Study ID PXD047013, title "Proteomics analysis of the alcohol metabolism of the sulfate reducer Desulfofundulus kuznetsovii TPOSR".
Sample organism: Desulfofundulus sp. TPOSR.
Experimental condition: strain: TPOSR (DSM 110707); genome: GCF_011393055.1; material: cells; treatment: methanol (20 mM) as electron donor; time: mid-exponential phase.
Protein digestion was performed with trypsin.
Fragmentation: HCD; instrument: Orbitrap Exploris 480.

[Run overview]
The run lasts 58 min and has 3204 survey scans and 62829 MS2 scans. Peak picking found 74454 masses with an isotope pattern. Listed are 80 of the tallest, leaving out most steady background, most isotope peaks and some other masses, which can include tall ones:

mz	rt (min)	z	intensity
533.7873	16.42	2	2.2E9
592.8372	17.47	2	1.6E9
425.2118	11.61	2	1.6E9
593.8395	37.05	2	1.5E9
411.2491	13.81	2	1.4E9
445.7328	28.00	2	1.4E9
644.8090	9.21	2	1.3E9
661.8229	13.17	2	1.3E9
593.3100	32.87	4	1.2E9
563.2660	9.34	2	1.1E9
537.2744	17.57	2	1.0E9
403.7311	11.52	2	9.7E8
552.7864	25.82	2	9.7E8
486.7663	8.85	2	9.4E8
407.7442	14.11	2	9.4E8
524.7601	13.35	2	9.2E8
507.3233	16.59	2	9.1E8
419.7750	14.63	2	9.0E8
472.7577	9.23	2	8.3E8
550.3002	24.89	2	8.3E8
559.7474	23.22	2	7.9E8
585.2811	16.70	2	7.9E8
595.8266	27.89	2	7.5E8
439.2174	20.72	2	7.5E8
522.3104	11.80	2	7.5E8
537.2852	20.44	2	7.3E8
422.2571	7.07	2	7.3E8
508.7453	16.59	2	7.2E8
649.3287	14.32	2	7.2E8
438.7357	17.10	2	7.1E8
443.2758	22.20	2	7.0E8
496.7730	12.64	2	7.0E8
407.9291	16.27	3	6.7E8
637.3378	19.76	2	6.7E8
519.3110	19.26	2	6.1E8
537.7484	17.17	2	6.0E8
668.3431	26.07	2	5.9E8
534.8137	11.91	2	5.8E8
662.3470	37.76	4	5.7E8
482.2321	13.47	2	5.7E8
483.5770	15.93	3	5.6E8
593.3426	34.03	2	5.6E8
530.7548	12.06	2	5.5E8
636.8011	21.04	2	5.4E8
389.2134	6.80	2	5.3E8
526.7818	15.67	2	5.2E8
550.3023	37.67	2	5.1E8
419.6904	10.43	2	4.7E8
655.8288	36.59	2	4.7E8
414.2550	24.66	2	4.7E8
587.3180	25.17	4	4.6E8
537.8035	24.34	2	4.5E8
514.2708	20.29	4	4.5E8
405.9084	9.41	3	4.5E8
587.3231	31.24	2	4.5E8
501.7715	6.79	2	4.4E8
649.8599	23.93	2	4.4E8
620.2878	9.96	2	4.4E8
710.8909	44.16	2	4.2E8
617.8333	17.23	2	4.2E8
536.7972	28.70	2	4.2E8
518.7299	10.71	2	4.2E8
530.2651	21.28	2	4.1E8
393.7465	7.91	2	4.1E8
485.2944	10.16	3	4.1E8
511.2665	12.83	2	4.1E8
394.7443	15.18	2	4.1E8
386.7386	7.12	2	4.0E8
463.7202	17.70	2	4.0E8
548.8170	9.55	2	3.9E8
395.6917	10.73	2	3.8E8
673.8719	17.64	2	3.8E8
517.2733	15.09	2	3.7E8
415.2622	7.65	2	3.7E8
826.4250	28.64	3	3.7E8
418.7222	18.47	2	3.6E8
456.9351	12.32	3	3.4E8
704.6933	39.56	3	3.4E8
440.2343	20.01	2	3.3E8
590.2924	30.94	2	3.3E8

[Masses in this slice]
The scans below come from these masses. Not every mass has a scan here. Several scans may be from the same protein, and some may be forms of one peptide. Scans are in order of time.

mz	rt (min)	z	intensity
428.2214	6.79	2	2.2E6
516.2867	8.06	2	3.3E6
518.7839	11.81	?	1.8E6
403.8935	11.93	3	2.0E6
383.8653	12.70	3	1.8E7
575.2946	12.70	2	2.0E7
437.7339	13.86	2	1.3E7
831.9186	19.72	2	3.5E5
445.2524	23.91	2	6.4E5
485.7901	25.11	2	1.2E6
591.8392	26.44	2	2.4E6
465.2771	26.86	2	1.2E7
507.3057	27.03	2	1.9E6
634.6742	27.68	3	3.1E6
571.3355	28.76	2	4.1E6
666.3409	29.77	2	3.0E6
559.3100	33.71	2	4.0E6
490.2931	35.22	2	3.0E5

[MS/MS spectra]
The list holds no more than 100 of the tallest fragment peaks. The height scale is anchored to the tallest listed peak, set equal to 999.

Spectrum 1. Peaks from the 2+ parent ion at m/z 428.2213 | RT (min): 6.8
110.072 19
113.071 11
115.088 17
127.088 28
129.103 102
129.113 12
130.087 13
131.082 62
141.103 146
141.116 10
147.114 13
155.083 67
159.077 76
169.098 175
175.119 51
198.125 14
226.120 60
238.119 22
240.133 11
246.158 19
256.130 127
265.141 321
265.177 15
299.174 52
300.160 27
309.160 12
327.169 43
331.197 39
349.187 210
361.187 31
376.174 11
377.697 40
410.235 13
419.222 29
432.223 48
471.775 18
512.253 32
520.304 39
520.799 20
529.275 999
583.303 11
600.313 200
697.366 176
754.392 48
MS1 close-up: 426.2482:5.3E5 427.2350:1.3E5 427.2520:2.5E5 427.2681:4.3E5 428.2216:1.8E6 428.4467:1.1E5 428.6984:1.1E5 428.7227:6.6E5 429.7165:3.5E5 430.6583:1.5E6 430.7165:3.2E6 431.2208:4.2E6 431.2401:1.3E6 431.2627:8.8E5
Peptide: TGPAPAGER (confidence 0.99)
Matched peaks:
| m/z | ion |
|---|---|
| 127.088 | internal GP-CO |
| 129.113 | imm R |
| 131.082 | a2 |
| 141.103 | internal PA-CO |
| 155.083 | internal GP |
| 159.077 | b2 |
| 169.098 | internal PA |
| 175.119 | y1 |
| 226.120 | internal GPA |
| 238.119 | b3-H2O |
| 240.133 | internal APA |
| 256.130 | b3 |
| 265.141 | y5++ |
| 299.174 | a4 |
| 309.160 | b4-H2O |
| 327.169 | b4 |
| 349.187 | y7++ |
| 361.187 | y3 |
| 377.697 | y8++ |
| 419.222 | precursor-H2O++ |
| 432.223 | y4 |
| 512.253 | y5-NH3 |
| 529.275 | y5 |
| 600.313 | y6 |
| 697.366 | y7 |
| 754.392 | y8 |

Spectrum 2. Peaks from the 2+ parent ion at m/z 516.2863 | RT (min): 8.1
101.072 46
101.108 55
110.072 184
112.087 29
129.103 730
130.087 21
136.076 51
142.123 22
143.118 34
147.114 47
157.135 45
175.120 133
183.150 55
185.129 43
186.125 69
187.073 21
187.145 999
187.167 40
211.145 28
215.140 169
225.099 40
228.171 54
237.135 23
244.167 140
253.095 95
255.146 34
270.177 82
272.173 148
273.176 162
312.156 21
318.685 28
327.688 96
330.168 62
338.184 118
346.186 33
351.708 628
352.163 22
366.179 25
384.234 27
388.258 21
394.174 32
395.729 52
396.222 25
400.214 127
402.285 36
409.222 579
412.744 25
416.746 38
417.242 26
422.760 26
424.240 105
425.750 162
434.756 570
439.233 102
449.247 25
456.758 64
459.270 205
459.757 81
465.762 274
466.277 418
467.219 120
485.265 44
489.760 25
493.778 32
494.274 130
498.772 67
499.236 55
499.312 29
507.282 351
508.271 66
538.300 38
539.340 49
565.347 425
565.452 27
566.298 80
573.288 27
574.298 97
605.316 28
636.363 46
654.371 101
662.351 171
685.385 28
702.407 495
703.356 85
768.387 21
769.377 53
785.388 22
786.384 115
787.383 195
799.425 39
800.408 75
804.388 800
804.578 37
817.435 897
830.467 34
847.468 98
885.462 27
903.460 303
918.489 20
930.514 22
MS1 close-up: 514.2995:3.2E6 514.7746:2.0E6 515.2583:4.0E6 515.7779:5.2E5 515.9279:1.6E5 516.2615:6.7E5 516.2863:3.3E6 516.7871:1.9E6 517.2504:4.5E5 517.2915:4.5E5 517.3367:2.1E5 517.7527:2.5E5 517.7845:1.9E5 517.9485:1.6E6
Peptide: no peptide assigned

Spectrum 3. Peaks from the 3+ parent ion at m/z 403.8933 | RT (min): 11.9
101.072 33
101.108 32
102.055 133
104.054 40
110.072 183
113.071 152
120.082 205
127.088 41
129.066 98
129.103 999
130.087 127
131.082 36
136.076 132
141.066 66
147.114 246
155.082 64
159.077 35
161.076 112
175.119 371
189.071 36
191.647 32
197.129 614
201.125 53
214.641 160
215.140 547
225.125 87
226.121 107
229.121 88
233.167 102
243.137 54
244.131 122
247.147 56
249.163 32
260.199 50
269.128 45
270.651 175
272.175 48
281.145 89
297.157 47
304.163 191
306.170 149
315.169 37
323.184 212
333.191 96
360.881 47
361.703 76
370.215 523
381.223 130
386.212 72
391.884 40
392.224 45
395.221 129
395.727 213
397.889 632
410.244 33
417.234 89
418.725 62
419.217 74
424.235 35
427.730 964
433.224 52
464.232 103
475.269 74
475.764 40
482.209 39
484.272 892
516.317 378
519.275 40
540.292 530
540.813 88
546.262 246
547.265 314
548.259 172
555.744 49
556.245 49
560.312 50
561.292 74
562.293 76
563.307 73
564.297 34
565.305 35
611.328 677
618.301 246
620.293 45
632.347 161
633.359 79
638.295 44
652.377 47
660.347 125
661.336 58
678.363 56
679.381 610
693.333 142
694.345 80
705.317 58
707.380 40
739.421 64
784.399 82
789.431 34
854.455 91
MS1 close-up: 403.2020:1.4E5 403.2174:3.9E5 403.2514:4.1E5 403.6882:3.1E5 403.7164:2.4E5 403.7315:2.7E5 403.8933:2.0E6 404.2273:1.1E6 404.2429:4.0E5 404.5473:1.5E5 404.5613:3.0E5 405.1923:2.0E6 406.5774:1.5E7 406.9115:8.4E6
Peptide: ELLDKAHVER (confidence 0.99)
Matched peaks:
| m/z | ion |
|---|---|
| 101.108 | imm K |
| 102.055 | a1 |
| 110.072 | imm H |
| 175.119 | y1 |
| 201.125 | internal LD-CO |
| 215.140 | a2 |
| 225.125 | b2-H2O |
| 229.121 | internal LD |
| 243.137 | b2 |
| 244.131 | internal DK |
| 270.651 | y4++ |
| 304.163 | y2 |
| 306.170 | y5++ |
| 315.169 | internal DKA |
| 323.184 | y8+++ |
| 360.881 | y9+++ |
| 361.703 | y6-NH3++ |
| 370.215 | y6++ |
| 386.212 | y3-NH3 |
| 395.221 | b7-H2O++ |
| 397.889 | precursor-H2O+++ |
| 418.725 | y7-H2O++ |
| 419.217 | y7-NH3++ |
| 427.730 | y7++ |
| 475.269 | y8-H2O++ |
| 475.764 | y8-NH3++ |
| 484.272 | y8++ |
| 540.292 | y4 |
| 540.813 | y9++ |
| 611.328 | y5 |
| 652.377 | b6-H2O |
| 739.421 | y6 |
| 789.431 | b7-H2O |
| 854.455 | y7 |

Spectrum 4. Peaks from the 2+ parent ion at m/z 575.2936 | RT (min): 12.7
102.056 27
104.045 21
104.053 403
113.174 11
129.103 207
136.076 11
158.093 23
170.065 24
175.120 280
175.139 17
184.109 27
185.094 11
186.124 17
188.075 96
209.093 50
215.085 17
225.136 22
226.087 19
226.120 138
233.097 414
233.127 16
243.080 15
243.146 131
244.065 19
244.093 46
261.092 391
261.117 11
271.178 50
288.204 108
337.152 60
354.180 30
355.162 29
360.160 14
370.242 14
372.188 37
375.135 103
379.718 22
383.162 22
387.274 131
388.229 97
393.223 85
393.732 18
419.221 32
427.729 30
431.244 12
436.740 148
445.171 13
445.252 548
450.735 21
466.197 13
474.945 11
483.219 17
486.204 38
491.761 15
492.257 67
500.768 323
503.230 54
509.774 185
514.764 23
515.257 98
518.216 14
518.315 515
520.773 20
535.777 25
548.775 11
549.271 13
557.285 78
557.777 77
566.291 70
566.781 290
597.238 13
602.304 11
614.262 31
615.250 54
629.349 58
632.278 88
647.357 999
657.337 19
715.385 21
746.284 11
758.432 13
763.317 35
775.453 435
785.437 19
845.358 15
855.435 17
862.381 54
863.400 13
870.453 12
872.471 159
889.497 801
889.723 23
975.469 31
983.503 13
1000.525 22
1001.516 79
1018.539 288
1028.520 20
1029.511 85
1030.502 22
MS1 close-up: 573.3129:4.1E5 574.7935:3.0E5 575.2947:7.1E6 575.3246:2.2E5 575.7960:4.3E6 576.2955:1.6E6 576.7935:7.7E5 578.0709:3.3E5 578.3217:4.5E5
Peptide: MENKEMVIR (confidence 0.99)
Matched peaks:
| m/z | ion |
|---|---|
| 102.056 | imm E |
| 104.053 | imm M |
| 158.093 | y1-NH3 |
| 175.120 | y1 |
| 233.097 | a2 |
| 243.080 | b2-H2O |
| 243.146 | internal NK |
| 244.093 | internal EN |
| 261.092 | b2 |
| 271.178 | y2-NH3 |
| 288.204 | y2 |
| 354.180 | internal ENK-H2O |
| 360.160 | internal EMV |
| 372.188 | internal ENK |
| 375.135 | b3 |
| 379.718 | y6-NH3++ |
| 387.274 | y3 |
| 388.229 | y6++ |
| 436.740 | y7-NH3++ |
| 445.252 | y7++ |
| 486.204 | b4-NH3 |
| 500.768 | y8-H2O++ |
| 503.230 | b4 |
| 509.774 | y8++ |
| 518.315 | y4 |
| 566.291 | precursor-H2O++ |
| 566.781 | precursor-NH3++ |
| 614.262 | b5-H2O |
| 615.250 | b5-NH3 |
| 629.349 | y5-H2O |
| 632.278 | b5 |
| 647.357 | y5 |
| 746.284 | b6-NH3 |
| 758.432 | y6-NH3 |
| 763.317 | b6 |
| 775.453 | y6 |
| 845.358 | b7-NH3 |
| 862.381 | b7 |
| 872.471 | y7-NH3 |
| 889.497 | y7 |
| 975.469 | b8 |
| 1000.525 | y8-H2O |
| 1001.516 | y8-NH3 |
| 1018.539 | y8 |

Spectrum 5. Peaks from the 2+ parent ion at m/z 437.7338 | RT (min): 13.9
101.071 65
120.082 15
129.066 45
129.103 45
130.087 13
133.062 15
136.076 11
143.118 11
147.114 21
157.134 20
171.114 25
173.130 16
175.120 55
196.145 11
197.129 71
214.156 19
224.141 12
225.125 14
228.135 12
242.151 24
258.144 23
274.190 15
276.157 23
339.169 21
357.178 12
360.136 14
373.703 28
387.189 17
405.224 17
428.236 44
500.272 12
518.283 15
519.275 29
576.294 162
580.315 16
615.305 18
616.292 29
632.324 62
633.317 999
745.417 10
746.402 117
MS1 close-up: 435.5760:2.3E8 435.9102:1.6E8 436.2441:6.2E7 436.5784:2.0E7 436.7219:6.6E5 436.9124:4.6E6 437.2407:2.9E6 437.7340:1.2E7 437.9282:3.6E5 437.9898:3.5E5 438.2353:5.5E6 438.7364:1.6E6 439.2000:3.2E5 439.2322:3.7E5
Peptide: QLDLEEK (confidence 0.98)
Matched peaks:
| m/z | ion |
|---|---|
| 101.071 | a1 |
| 129.103 | y1-H2O |
| 130.087 | y1-NH3 |
| 147.114 | y1 |
| 214.156 | a2 |
| 224.141 | b2-H2O |
| 225.125 | b2-NH3 |
| 242.151 | b2 |
| 258.144 | y2-H2O |
| 276.157 | y2 |
| 339.169 | b3-H2O |
| 357.178 | b3 |
| 373.703 | y6++ |
| 387.189 | y3-H2O |
| 500.272 | y4-H2O |
| 518.283 | y4 |
| 615.305 | y5-H2O |
| 616.292 | y5-NH3 |
| 633.317 | y5 |
| 746.402 | y6 |

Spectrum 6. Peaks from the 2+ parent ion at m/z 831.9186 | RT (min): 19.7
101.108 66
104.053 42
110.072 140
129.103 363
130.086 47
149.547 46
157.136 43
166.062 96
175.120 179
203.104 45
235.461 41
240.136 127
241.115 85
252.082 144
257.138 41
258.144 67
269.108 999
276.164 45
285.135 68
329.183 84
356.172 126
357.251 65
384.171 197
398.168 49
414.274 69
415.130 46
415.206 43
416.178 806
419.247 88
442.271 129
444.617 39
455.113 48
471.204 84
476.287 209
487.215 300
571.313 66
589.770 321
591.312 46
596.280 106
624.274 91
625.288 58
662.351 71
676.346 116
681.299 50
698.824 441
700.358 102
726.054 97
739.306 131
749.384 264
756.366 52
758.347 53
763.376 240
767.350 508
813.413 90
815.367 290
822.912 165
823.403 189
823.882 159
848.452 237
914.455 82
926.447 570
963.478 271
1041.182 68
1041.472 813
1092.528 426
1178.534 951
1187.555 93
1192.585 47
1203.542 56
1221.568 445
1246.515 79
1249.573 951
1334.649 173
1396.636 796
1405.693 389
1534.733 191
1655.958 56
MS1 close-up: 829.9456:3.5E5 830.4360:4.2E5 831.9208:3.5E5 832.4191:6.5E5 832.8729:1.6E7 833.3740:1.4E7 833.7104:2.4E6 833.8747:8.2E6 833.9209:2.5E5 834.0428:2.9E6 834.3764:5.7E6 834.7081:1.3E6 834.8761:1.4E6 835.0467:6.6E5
Peptide: KEALEEDVSADSLTR (confidence 0.99)
Matched peaks:
| m/z | ion |
|---|---|
| 101.108 | a1 |
| 175.120 | y1 |
| 240.136 | b2-H2O |
| 241.115 | b2-NH3 |
| 258.144 | b2 |
| 276.164 | y2 |
| 329.183 | b3 |
| 414.274 | a4 |
| 442.271 | b4 |
| 476.287 | y4 |
| 571.313 | b5 |
| 591.312 | y5 |
| 662.351 | y6 |
| 700.358 | b6 |
| 749.384 | y7 |
| 822.912 | precursor-H2O++ |
| 823.403 | precursor-NH3++ |
| 848.452 | y8 |
| 914.455 | b8 |
| 963.478 | y9 |
| 1092.528 | y10 |
| 1187.555 | b11 |
| 1203.542 | y11-H2O |
| 1221.568 | y11 |
| 1334.649 | y12 |
| 1405.693 | y13 |
| 1534.733 | y14 |

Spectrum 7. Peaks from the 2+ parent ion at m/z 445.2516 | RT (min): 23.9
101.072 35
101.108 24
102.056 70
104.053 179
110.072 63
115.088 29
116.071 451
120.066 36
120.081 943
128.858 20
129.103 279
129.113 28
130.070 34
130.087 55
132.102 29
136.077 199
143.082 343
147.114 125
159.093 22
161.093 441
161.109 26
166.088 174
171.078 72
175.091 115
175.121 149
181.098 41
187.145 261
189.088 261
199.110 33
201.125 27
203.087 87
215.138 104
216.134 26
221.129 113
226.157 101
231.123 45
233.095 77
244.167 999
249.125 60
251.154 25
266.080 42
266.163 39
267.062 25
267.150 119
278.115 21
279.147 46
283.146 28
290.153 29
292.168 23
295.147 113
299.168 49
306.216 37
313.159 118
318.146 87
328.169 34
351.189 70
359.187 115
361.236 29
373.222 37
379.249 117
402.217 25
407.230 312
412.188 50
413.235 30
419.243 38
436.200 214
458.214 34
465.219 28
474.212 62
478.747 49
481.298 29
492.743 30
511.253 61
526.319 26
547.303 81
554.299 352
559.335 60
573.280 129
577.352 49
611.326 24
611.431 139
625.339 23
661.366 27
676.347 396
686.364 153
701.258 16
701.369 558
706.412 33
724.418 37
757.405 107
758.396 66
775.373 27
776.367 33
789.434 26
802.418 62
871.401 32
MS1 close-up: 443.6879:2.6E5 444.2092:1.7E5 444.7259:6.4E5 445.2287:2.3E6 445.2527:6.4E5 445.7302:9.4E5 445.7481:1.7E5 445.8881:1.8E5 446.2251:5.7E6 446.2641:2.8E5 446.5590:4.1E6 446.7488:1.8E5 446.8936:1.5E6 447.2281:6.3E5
Peptide: KHIPTFF (confidence 0.30) / none of these (confidence 0.70)
Matched peaks:
| m/z | ion |
|---|---|
| 101.108 | a1 |
| 110.072 | imm H |
| 120.081 | imm F |
| 166.088 | y1 |
| 266.163 | b2 |
| 295.147 | y2-H2O |
| 313.159 | y2 |
| 361.236 | b3-H2O |
| 379.249 | b3 |
| 511.253 | y4 |
| 559.335 | b5-H2O |
| 577.352 | b5 |
| 706.412 | b6-H2O |
| 724.418 | b6 |

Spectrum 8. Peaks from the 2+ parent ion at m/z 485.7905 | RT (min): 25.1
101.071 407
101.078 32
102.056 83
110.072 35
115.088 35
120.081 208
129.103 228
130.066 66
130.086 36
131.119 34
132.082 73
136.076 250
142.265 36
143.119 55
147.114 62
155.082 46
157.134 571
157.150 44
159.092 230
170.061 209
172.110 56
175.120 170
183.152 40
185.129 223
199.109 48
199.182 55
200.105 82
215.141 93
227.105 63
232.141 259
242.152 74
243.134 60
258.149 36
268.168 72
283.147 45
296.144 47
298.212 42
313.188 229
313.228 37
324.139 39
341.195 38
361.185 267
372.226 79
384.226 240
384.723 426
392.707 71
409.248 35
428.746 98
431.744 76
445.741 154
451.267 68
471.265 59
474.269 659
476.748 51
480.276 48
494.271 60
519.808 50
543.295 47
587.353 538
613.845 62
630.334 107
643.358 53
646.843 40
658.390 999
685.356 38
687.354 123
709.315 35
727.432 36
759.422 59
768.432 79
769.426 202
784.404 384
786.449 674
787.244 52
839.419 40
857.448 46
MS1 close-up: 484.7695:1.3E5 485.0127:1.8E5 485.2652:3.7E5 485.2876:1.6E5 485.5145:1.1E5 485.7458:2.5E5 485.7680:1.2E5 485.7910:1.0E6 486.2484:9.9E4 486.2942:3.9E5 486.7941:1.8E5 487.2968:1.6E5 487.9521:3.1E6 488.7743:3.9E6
Peptide: ALQAILEGR (confidence 0.99)
Matched peaks:
| m/z | ion |
|---|---|
| 101.071 | imm Q |
| 102.056 | imm E |
| 157.134 | a2 |
| 172.110 | internal QA-CO |
| 175.120 | y1 |
| 185.129 | b2 |
| 200.105 | internal QA |
| 215.141 | internal LE-CO |
| 232.141 | y2 |
| 242.152 | internal LQ |
| 243.134 | internal LE |
| 298.212 | internal AIL |
| 313.188 | b3 |
| 361.185 | y3 |
| 384.226 | b4 |
| 384.723 | y7-H2O++ |
| 474.269 | y4 |
| 587.353 | y5 |
| 658.390 | y6 |
| 769.426 | y7-NH3 |
| 786.449 | y7 |

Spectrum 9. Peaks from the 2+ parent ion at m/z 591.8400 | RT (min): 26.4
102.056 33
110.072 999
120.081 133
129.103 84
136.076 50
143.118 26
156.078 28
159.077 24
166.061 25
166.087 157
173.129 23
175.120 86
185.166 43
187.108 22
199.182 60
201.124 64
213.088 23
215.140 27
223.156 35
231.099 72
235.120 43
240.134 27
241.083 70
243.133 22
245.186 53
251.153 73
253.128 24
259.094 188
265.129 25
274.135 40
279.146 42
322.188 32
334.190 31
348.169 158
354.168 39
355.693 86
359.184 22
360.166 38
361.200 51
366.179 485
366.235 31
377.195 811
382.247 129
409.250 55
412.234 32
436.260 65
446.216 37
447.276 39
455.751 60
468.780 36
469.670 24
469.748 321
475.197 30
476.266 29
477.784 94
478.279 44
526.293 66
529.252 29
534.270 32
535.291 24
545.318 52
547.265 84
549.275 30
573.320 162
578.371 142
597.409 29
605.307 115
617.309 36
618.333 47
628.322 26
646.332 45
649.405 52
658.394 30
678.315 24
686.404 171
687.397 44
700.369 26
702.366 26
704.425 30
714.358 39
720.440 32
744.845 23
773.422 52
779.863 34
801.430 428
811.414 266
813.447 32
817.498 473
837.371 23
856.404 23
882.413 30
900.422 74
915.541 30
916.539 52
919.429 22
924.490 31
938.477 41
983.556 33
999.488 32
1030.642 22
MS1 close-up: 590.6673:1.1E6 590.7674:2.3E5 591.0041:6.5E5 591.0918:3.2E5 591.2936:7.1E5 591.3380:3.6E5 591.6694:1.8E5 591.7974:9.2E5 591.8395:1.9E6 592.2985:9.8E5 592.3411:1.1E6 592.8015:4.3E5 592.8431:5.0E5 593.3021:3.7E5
Peptide: DIHPAAPVHLL (confidence 0.99)
Matched peaks:
| m/z | ion |
|---|---|
| 110.072 | imm H |
| 201.124 | a2 |
| 223.156 | internal IH-CO |
| 235.120 | internal HP |
| 240.134 | internal PAA |
| 245.186 | y2 |
| 251.153 | internal IH |
| 334.190 | internal PVH |
| 348.169 | b3-H2O |
| 366.179 | b3 |
| 377.195 | internal HPAA |
| 382.247 | y3 |
| 409.250 | y8++ |
| 436.260 | internal PAAPV |
| 447.276 | internal PVHL |
| 469.748 | b9++ |
| 477.784 | y9++ |
| 526.293 | b10++ |
| 534.270 | b5 |
| 573.320 | internal PAAPVH |
| 578.371 | y5 |
| 605.307 | b6 |
| 649.405 | y6 |
| 702.366 | b7 |
| 720.440 | y7 |
| 801.430 | b8 |
| 817.498 | y8 |
| 938.477 | b9 |

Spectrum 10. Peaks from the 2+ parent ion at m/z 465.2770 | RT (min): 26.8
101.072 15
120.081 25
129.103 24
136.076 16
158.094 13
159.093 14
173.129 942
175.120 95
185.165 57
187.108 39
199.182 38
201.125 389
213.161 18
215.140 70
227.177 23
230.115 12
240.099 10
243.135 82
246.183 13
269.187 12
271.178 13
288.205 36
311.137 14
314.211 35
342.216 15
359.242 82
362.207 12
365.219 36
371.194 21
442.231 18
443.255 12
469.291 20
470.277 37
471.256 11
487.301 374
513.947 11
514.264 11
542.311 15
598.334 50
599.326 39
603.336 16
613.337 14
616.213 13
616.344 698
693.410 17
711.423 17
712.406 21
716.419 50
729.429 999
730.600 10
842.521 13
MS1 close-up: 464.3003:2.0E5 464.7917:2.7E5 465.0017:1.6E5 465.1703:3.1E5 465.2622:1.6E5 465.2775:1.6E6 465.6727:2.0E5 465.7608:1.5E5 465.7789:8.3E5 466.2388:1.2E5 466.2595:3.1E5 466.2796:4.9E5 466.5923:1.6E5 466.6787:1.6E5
Peptide: SLLEQALR (confidence 0.99)
Matched peaks:
| m/z | ion |
|---|---|
| 101.072 | imm Q |
| 158.094 | y1-NH3 |
| 173.129 | a2 |
| 175.120 | y1 |
| 199.182 | internal LL-CO |
| 201.125 | b2 |
| 215.140 | internal LE-CO |
| 227.177 | internal LL |
| 243.135 | internal LE |
| 271.178 | y2-NH3 |
| 288.205 | y2 |
| 314.211 | b3 |
| 342.216 | y3-NH3 |
| 359.242 | y3 |
| 365.219 | y6++ |
| 371.194 | internal LEQ |
| 442.231 | internal LEQA |
| 443.255 | b4 |
| 469.291 | y4-H2O |
| 470.277 | y4-NH3 |
| 487.301 | y4 |
| 598.334 | y5-H2O |
| 616.344 | y5 |
| 711.423 | y6-H2O |
| 712.406 | y6-NH3 |
| 729.429 | y6 |
| 842.521 | y7 |

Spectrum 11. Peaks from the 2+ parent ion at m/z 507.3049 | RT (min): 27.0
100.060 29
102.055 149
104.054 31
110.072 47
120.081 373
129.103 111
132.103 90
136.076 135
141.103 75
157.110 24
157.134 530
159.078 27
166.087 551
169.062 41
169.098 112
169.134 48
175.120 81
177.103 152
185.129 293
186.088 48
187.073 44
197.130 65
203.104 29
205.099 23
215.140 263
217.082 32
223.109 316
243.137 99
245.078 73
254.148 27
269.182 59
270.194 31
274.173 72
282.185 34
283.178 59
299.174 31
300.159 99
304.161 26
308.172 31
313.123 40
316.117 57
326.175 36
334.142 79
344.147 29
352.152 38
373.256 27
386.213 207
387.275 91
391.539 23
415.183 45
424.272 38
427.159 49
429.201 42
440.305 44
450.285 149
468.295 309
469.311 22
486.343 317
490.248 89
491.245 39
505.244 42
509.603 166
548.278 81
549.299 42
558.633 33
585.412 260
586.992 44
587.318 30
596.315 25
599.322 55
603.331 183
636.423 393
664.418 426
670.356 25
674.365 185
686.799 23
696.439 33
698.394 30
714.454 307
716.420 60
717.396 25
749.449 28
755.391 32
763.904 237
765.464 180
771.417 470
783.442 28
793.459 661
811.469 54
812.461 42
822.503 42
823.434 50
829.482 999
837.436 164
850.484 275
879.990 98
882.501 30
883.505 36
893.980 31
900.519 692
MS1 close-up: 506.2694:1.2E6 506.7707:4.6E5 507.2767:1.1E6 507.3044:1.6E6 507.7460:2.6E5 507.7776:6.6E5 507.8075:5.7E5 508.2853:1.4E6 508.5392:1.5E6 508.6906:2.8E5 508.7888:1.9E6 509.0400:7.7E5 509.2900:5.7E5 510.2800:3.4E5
Peptide: IADEVVRVI (confidence 0.99)
Matched peaks:
| m/z | ion |
|---|---|
| 102.055 | imm E |
| 132.103 | y1 |
| 157.134 | a2 |
| 185.129 | b2 |
| 300.159 | b3 |
| 316.117 | internal ADE |
| 344.147 | internal DEV |
| 387.275 | y3 |
| 415.183 | internal ADEV |
| 429.201 | b4 |
| 469.311 | y4-NH3 |
| 486.343 | y4 |
| 585.412 | y5 |
| 696.439 | y6-H2O |
| 714.454 | y6 |
| 783.442 | b7 |
| 811.469 | y7-H2O |
| 812.461 | y7-NH3 |
| 829.482 | y7 |
| 882.501 | b8 |
| 883.505 | y8-NH3 |
| 900.519 | y8 |

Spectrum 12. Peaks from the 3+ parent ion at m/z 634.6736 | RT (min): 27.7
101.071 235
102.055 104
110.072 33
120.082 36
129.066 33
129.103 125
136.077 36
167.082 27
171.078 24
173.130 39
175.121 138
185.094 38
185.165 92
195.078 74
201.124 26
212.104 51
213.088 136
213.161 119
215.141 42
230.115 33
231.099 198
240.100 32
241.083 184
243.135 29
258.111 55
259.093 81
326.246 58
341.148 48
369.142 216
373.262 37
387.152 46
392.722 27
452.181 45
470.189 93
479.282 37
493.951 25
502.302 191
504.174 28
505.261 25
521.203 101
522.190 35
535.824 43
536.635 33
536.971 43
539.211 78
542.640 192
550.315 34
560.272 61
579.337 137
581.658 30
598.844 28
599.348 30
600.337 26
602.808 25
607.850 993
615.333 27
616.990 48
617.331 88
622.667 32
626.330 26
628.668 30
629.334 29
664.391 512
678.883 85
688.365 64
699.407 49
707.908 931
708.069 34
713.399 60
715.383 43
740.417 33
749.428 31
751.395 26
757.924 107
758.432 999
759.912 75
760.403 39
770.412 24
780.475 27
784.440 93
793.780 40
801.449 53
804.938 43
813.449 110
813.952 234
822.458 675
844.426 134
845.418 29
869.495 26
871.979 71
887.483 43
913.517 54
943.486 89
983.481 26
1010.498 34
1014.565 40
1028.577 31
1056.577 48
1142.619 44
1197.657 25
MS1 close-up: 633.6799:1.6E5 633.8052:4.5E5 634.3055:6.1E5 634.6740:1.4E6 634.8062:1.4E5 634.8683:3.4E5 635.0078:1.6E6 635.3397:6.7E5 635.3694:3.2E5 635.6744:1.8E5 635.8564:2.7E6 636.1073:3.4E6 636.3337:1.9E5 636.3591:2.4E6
Peptide: EEQTSLGSIRIADEVVR (confidence 0.99)
Matched peaks:
| m/z | ion |
|---|---|
| 101.071 | imm Q |
| 102.055 | a1 |
| 173.130 | internal SL-CO |
| 175.121 | y1 |
| 201.124 | internal SL |
| 212.104 | internal QT-H2O |
| 230.115 | internal QT |
| 231.099 | a2 |
| 240.100 | internal EQ-H2O |
| 241.083 | b2-H2O |
| 258.111 | internal EQ |
| 259.093 | b2 |
| 369.142 | b3-H2O |
| 373.262 | y3 |
| 387.152 | b3 |
| 392.722 | y7-NH3++ |
| 470.189 | b4-H2O |
| 479.282 | y8++ |
| 502.302 | y4 |
| 535.824 | y9++ |
| 579.337 | y10++ |
| 598.844 | y11-H2O++ |
| 599.348 | y11-H2O++ M+1 |
| 607.850 | y11++ |
| 617.331 | y5 |
| 628.668 | precursor-H2O+++ |
| 664.391 | y12++ |
| 688.365 | y6 |
| 707.908 | y13++ |
| 749.428 | y14-H2O++ |
| 758.432 | y14++ |
| 801.449 | y7 |
| 813.449 | y15-H2O++ |
| 813.952 | y15-NH3++ |
| 822.458 | y15++ |
| 1197.657 | y11-NH3 |
Looks chimeric with: VLLVEDSPLQR/2 at m/z 634.87, with b2 213.161, b3 326.246, y7 844.426, y8 943.486, y9 1056.577

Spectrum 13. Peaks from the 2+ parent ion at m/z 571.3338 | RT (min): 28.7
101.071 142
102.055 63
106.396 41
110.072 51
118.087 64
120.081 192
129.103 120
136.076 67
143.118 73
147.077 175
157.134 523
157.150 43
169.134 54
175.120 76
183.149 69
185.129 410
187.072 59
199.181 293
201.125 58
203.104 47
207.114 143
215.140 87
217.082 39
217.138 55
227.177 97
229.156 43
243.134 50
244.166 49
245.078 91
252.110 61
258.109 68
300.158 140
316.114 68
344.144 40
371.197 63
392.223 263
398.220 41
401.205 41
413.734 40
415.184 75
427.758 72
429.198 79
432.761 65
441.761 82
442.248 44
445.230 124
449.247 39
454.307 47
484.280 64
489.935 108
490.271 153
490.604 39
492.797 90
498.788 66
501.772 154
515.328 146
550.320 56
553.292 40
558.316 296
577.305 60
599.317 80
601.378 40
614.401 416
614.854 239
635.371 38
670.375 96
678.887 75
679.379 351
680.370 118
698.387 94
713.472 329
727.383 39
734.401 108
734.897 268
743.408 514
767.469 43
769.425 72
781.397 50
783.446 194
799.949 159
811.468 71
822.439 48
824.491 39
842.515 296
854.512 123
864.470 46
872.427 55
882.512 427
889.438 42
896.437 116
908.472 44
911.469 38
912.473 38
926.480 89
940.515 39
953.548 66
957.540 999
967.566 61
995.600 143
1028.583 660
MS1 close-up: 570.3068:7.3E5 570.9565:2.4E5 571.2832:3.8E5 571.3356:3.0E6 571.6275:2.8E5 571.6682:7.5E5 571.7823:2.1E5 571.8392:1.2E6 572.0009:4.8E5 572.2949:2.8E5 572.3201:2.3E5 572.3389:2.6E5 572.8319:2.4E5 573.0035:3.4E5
Against scan 11, the neutral mass is about 128.06 Da heavier. Shared peaks include scan 11's b2, b3, b4, b7 and b8. Moved by the same mass: scan 11's y3 to 515.328 (y5 here), y4 to 614.401 (y6 here), y5 to 713.472 (y7 here), y6 to 842.515 (y8 here), y7 to 957.540 (y9 here).
Peptide: IADEVVRVIAG (confidence 0.99)
Matched peaks:
| m/z | ion |
|---|---|
| 102.055 | imm E |
| 147.077 | y2 |
| 157.134 | a2 |
| 185.129 | b2 |
| 187.072 | internal AD |
| 217.082 | internal DE-CO |
| 245.078 | internal DE |
| 300.158 | b3 |
| 316.114 | internal ADE |
| 392.223 | b7++ |
| 401.205 | a4 |
| 415.184 | internal ADEV |
| 429.198 | b4 |
| 441.761 | b8++ |
| 515.328 | y5 |
| 614.401 | y6 |
| 713.472 | y7 |
| 783.446 | b7 |
| 824.491 | y8-H2O |
| 842.515 | y8 |
| 854.512 | a8 |
| 882.512 | b8 |
| 940.515 | y9-NH3 |
| 957.540 | y9 |
| 995.600 | b9 |
| 1028.583 | y10 |

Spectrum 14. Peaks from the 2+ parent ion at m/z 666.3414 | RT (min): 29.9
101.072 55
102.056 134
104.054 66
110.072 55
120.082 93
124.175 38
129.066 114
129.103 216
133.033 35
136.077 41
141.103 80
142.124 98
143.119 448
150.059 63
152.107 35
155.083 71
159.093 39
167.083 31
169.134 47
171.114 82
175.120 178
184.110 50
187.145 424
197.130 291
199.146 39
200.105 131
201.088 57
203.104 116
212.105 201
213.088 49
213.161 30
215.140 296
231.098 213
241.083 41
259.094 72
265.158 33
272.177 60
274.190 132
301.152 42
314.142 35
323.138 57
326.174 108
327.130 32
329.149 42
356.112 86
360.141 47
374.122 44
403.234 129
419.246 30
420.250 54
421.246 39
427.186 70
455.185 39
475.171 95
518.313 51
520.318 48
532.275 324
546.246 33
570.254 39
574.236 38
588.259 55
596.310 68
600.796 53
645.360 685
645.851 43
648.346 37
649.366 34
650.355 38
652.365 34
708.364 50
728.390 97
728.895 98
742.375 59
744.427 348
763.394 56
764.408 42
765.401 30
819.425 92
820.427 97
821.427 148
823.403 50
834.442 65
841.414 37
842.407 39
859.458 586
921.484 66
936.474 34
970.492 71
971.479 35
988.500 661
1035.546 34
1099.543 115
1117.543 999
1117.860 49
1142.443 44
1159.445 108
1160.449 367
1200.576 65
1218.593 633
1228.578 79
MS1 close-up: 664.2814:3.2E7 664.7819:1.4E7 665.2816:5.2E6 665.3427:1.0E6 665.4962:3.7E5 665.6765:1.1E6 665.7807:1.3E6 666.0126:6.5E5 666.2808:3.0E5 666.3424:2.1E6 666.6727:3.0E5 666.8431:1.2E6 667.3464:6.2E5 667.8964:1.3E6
Peptide: ITEEDVLEEVR (confidence 0.99)
Matched peaks:
| m/z | ion |
|---|---|
| 102.056 | imm E |
| 175.120 | y1 |
| 187.145 | a2 |
| 197.130 | b2-H2O |
| 203.104 | internal TE-CO |
| 213.088 | internal TE-H2O |
| 213.161 | internal VL |
| 215.140 | b2 |
| 231.098 | internal TE |
| 241.083 | internal EE-H2O |
| 259.094 | internal EE |
| 274.190 | y2 |
| 326.174 | b3-H2O |
| 356.112 | internal EED-H2O |
| 360.141 | internal TEE |
| 374.122 | internal EED |
| 403.234 | y3 |
| 475.171 | internal TEED |
| 532.275 | y4 |
| 588.259 | b5 |
| 600.796 | y10-H2O++ |
| 645.360 | y5 |
| 744.427 | y6 |
| 859.458 | y7 |
| 970.492 | y8-H2O |
| 971.479 | y8-NH3 |
| 988.500 | y8 |
| 1099.543 | y9-H2O |
| 1117.543 | y9 |
| 1200.576 | y10-H2O |
| 1218.593 | y10 |

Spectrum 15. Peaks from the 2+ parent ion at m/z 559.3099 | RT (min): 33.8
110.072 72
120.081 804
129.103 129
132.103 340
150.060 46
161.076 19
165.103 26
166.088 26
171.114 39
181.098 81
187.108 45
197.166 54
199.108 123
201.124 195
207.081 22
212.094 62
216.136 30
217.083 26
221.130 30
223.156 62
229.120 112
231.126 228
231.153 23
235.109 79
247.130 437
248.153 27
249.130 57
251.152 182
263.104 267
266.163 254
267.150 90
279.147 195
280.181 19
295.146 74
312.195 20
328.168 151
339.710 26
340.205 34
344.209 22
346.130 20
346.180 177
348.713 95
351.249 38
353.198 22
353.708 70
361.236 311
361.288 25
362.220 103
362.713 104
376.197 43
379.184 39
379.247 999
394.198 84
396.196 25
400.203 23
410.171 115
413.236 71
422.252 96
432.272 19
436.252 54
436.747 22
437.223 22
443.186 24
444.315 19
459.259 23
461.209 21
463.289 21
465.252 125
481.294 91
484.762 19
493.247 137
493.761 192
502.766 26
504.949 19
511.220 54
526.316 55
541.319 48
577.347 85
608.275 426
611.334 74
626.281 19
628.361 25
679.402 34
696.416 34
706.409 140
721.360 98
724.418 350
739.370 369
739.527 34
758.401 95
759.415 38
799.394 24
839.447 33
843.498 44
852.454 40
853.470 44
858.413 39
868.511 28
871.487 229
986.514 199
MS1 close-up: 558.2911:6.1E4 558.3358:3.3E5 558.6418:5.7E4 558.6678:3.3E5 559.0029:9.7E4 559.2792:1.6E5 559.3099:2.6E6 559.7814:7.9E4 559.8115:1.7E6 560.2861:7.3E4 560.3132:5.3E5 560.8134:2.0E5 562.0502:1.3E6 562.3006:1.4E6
Peptide: KHIPTFFDL (confidence 0.50) / KHIPTFFDI (confidence 0.50)
The sequence fits with Ile and with Leu.
Matched peaks (first sequence):
| m/z | ion |
|---|---|
| 110.072 | imm H |
| 120.081 | imm F |
| 132.103 | y1 |
| 171.114 | internal PT-CO |
| 181.098 | internal PT-H2O |
| 199.108 | internal PT |
| 223.156 | internal HI-CO |
| 229.120 | y2-H2O |
| 235.109 | internal FD-CO |
| 247.130 | y2 |
| 248.153 | b2-H2O |
| 251.152 | internal HI |
| 263.104 | internal FD |
| 266.163 | b2 |
| 267.150 | internal FF-CO |
| 295.146 | internal FF |
| 312.195 | internal IPT |
| 328.168 | internal PTF-H2O |
| 346.180 | internal PTF |
| 351.249 | a3 |
| 353.708 | b6-H2O++ |
| 361.236 | b3-H2O |
| 362.220 | b3-NH3 |
| 362.713 | b6++ |
| 379.247 | b3 |
| 394.198 | y3 |
| 396.196 | internal TFF |
| 410.171 | internal FFD |
| 436.252 | b7++ |
| 493.247 | internal PTFF |
| 493.761 | b8++ |
| 511.220 | internal TFFD |
| 577.347 | b5 |
| 608.275 | internal PTFFD |
| 706.409 | b6-H2O |
| 721.360 | y6-H2O |
| 724.418 | b6 |
| 739.370 | y6 |
| 852.454 | y7 |
| 853.470 | b7-H2O |
| 871.487 | b7 |
| 986.514 | b8 |

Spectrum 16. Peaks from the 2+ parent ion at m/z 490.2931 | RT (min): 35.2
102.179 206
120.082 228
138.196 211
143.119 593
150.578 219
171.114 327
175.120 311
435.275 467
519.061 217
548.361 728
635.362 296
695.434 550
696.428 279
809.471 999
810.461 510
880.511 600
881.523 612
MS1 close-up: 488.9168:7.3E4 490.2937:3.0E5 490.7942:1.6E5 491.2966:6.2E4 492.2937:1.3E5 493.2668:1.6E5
Peptide: VANFILFR (confidence 0.99)
Matched peaks:
| m/z | ion |
|---|---|
| 120.082 | imm F |
| 143.119 | a2 |
| 171.114 | b2 |
| 175.120 | y1 |
| 435.275 | y3 |
| 548.361 | y4 |
| 695.434 | y5 |
| 809.471 | y6 |
| 880.511 | y7 |
| 881.523 | y7 M+1 |

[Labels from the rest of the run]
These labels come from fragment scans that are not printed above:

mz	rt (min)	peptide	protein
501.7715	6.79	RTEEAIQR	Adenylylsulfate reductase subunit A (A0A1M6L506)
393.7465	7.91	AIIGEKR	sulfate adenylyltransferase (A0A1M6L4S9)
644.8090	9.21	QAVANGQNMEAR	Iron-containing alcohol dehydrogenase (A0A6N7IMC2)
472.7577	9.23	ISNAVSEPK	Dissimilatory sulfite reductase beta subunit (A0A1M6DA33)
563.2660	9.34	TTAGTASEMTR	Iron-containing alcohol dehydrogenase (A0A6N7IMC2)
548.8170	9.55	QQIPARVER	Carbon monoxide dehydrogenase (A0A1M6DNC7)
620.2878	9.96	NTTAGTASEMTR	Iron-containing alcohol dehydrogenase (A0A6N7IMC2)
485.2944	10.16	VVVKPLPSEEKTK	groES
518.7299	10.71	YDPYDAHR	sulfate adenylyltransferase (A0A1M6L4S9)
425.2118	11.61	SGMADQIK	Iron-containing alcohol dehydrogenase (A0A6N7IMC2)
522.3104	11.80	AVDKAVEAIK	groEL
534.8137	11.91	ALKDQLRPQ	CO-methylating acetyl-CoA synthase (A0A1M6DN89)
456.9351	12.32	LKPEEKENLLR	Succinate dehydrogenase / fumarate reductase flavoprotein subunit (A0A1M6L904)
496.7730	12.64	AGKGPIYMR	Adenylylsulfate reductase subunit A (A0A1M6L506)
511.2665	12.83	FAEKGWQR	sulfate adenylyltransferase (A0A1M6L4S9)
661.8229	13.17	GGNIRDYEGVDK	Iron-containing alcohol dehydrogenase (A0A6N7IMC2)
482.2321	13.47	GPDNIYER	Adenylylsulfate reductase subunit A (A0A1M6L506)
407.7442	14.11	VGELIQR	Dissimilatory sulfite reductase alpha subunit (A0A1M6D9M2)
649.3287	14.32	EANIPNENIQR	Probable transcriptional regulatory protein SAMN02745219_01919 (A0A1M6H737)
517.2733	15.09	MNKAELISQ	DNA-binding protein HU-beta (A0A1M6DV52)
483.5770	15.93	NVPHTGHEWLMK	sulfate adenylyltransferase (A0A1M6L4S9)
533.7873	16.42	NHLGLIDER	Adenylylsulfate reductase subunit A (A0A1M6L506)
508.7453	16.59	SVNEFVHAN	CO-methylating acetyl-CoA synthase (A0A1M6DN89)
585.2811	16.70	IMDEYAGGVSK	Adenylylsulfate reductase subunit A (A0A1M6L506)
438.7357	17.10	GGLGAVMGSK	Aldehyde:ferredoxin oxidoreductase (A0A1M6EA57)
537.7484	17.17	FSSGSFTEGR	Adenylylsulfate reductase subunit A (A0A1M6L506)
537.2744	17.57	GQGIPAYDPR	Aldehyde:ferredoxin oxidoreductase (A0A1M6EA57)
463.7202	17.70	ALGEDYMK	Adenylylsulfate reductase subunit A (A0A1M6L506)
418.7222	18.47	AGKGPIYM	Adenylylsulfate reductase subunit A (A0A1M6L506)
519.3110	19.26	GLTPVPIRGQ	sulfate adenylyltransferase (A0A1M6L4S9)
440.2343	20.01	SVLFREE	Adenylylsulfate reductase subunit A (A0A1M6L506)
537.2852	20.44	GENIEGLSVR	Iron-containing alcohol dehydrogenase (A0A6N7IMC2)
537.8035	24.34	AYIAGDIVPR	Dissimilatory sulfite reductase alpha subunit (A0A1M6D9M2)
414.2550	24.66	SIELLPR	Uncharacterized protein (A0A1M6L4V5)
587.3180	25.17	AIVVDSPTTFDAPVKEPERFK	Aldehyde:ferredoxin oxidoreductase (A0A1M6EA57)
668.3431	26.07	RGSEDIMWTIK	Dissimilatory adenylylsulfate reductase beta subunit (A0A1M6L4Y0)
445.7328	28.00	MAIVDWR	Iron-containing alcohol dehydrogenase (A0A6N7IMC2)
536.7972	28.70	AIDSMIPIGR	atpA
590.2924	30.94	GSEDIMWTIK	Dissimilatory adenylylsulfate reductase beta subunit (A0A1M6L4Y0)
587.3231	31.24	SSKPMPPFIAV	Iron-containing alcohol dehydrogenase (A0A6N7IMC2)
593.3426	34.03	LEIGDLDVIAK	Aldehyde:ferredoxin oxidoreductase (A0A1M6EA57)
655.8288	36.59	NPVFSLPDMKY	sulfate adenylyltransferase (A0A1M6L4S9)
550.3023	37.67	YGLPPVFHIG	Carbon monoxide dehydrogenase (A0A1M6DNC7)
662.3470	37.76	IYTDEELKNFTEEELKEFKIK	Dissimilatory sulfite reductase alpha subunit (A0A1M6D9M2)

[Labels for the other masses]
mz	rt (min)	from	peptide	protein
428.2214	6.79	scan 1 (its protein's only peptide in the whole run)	TGPAPAGER	O-antigen ligase (A0A1M6LQ61) (rests on one peptide)
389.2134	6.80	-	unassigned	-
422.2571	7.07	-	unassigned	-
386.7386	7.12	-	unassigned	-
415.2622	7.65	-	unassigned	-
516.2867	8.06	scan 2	unassigned	-
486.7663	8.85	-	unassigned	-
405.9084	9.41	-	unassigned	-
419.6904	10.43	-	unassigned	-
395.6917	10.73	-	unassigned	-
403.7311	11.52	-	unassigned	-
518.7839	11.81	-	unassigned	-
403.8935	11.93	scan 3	ELLDKAHVER	hcp
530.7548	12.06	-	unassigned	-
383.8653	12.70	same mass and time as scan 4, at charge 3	MENKEMVIR	Uncharacterized conserved protein YloU, alkaline shock protein (Asp23) family (A0A1M6GLP0)
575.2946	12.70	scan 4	MENKEMVIR	Uncharacterized conserved protein YloU, alkaline shock protein (Asp23) family (A0A1M6GLP0)
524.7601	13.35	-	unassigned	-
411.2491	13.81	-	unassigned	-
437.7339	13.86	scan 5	QLDLEEK	Histidine triad (HIT) family protein (A0A1M6AAM8)
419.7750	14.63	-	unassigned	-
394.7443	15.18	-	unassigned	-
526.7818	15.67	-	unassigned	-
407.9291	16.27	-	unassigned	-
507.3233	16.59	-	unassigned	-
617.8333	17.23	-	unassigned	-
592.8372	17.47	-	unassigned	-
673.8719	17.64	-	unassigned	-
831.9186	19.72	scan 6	KEALEEDVSADSLTR	Copper amine oxidase-like N-terminal domain-containing protein (A0A6N7IWI9)
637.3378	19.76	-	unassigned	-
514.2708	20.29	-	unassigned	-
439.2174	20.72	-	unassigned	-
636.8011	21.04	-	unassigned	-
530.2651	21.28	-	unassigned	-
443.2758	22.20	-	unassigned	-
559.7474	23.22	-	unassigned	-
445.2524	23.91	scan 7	KHIPTFF (only a guess)	Histidine triad (HIT) family protein (A0A1M6AAM8), if the peptide is right
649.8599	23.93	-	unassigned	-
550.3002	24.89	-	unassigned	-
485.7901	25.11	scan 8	ALQAILEGR	Copper amine oxidase-like N-terminal domain-containing protein (A0A6N7IWI9)
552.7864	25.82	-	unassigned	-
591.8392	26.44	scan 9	DIHPAAPVHLL	Histidine triad (HIT) family protein (A0A1M6AAM8)
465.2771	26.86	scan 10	SLLEQALR	Copper amine oxidase-like N-terminal domain-containing protein (A0A6N7IWI9)
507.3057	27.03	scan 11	IADEVVRVI	Uncharacterized conserved protein YloU, alkaline shock protein (Asp23) family (A0A1M6GLP0)
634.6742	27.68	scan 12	EEQTSLGSIRIADEVVR	Uncharacterized conserved protein YloU, alkaline shock protein (Asp23) family (A0A1M6GLP0)
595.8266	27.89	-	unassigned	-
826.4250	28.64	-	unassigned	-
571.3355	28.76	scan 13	IADEVVRVIAG	Uncharacterized conserved protein YloU, alkaline shock protein (Asp23) family (A0A1M6GLP0)
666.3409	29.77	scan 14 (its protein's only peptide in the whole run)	ITEEDVLEEVR	Antitoxin (A0A1M6FY58) (rests on one peptide)
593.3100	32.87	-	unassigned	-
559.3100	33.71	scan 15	KHIPTFFDL (I or L uncertain)	Histidine triad (HIT) family protein (A0A1M6AAM8)
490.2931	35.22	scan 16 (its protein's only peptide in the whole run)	VANFILFR	hisC (rests on one peptide)
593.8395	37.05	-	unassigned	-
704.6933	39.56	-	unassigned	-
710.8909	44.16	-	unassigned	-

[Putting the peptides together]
- Scans 4, 11, 12 and 13: 4 peptides of Uncharacterized conserved protein YloU, alkaline shock protein (Asp23) family (SAMN02745219_01777, A0A1M6GLP0, Desulfofundulus thermosubterraneus). These scans cover residues 9-38 of its 141 residues.
- Scans 5, 9 and 15: 3 peptides of Histidine triad (HIT) family protein (SAMN02745219_00078, A0A1M6AAM8, Desulfofundulus thermosubterraneus). These scans cover residues 31-41, 46-54 and 75-81 of its 115 residues. Scan 7 may belong here too.
- Scans 6, 8 and 10: 3 peptides of Copper amine oxidase-like N-terminal domain-containing protein (GFC01_14915, A0A6N7IWI9, Desulfofundulus thermobenzoicus). These scans cover residues 107-115, 145-159 and 181-188 of its 321 residues.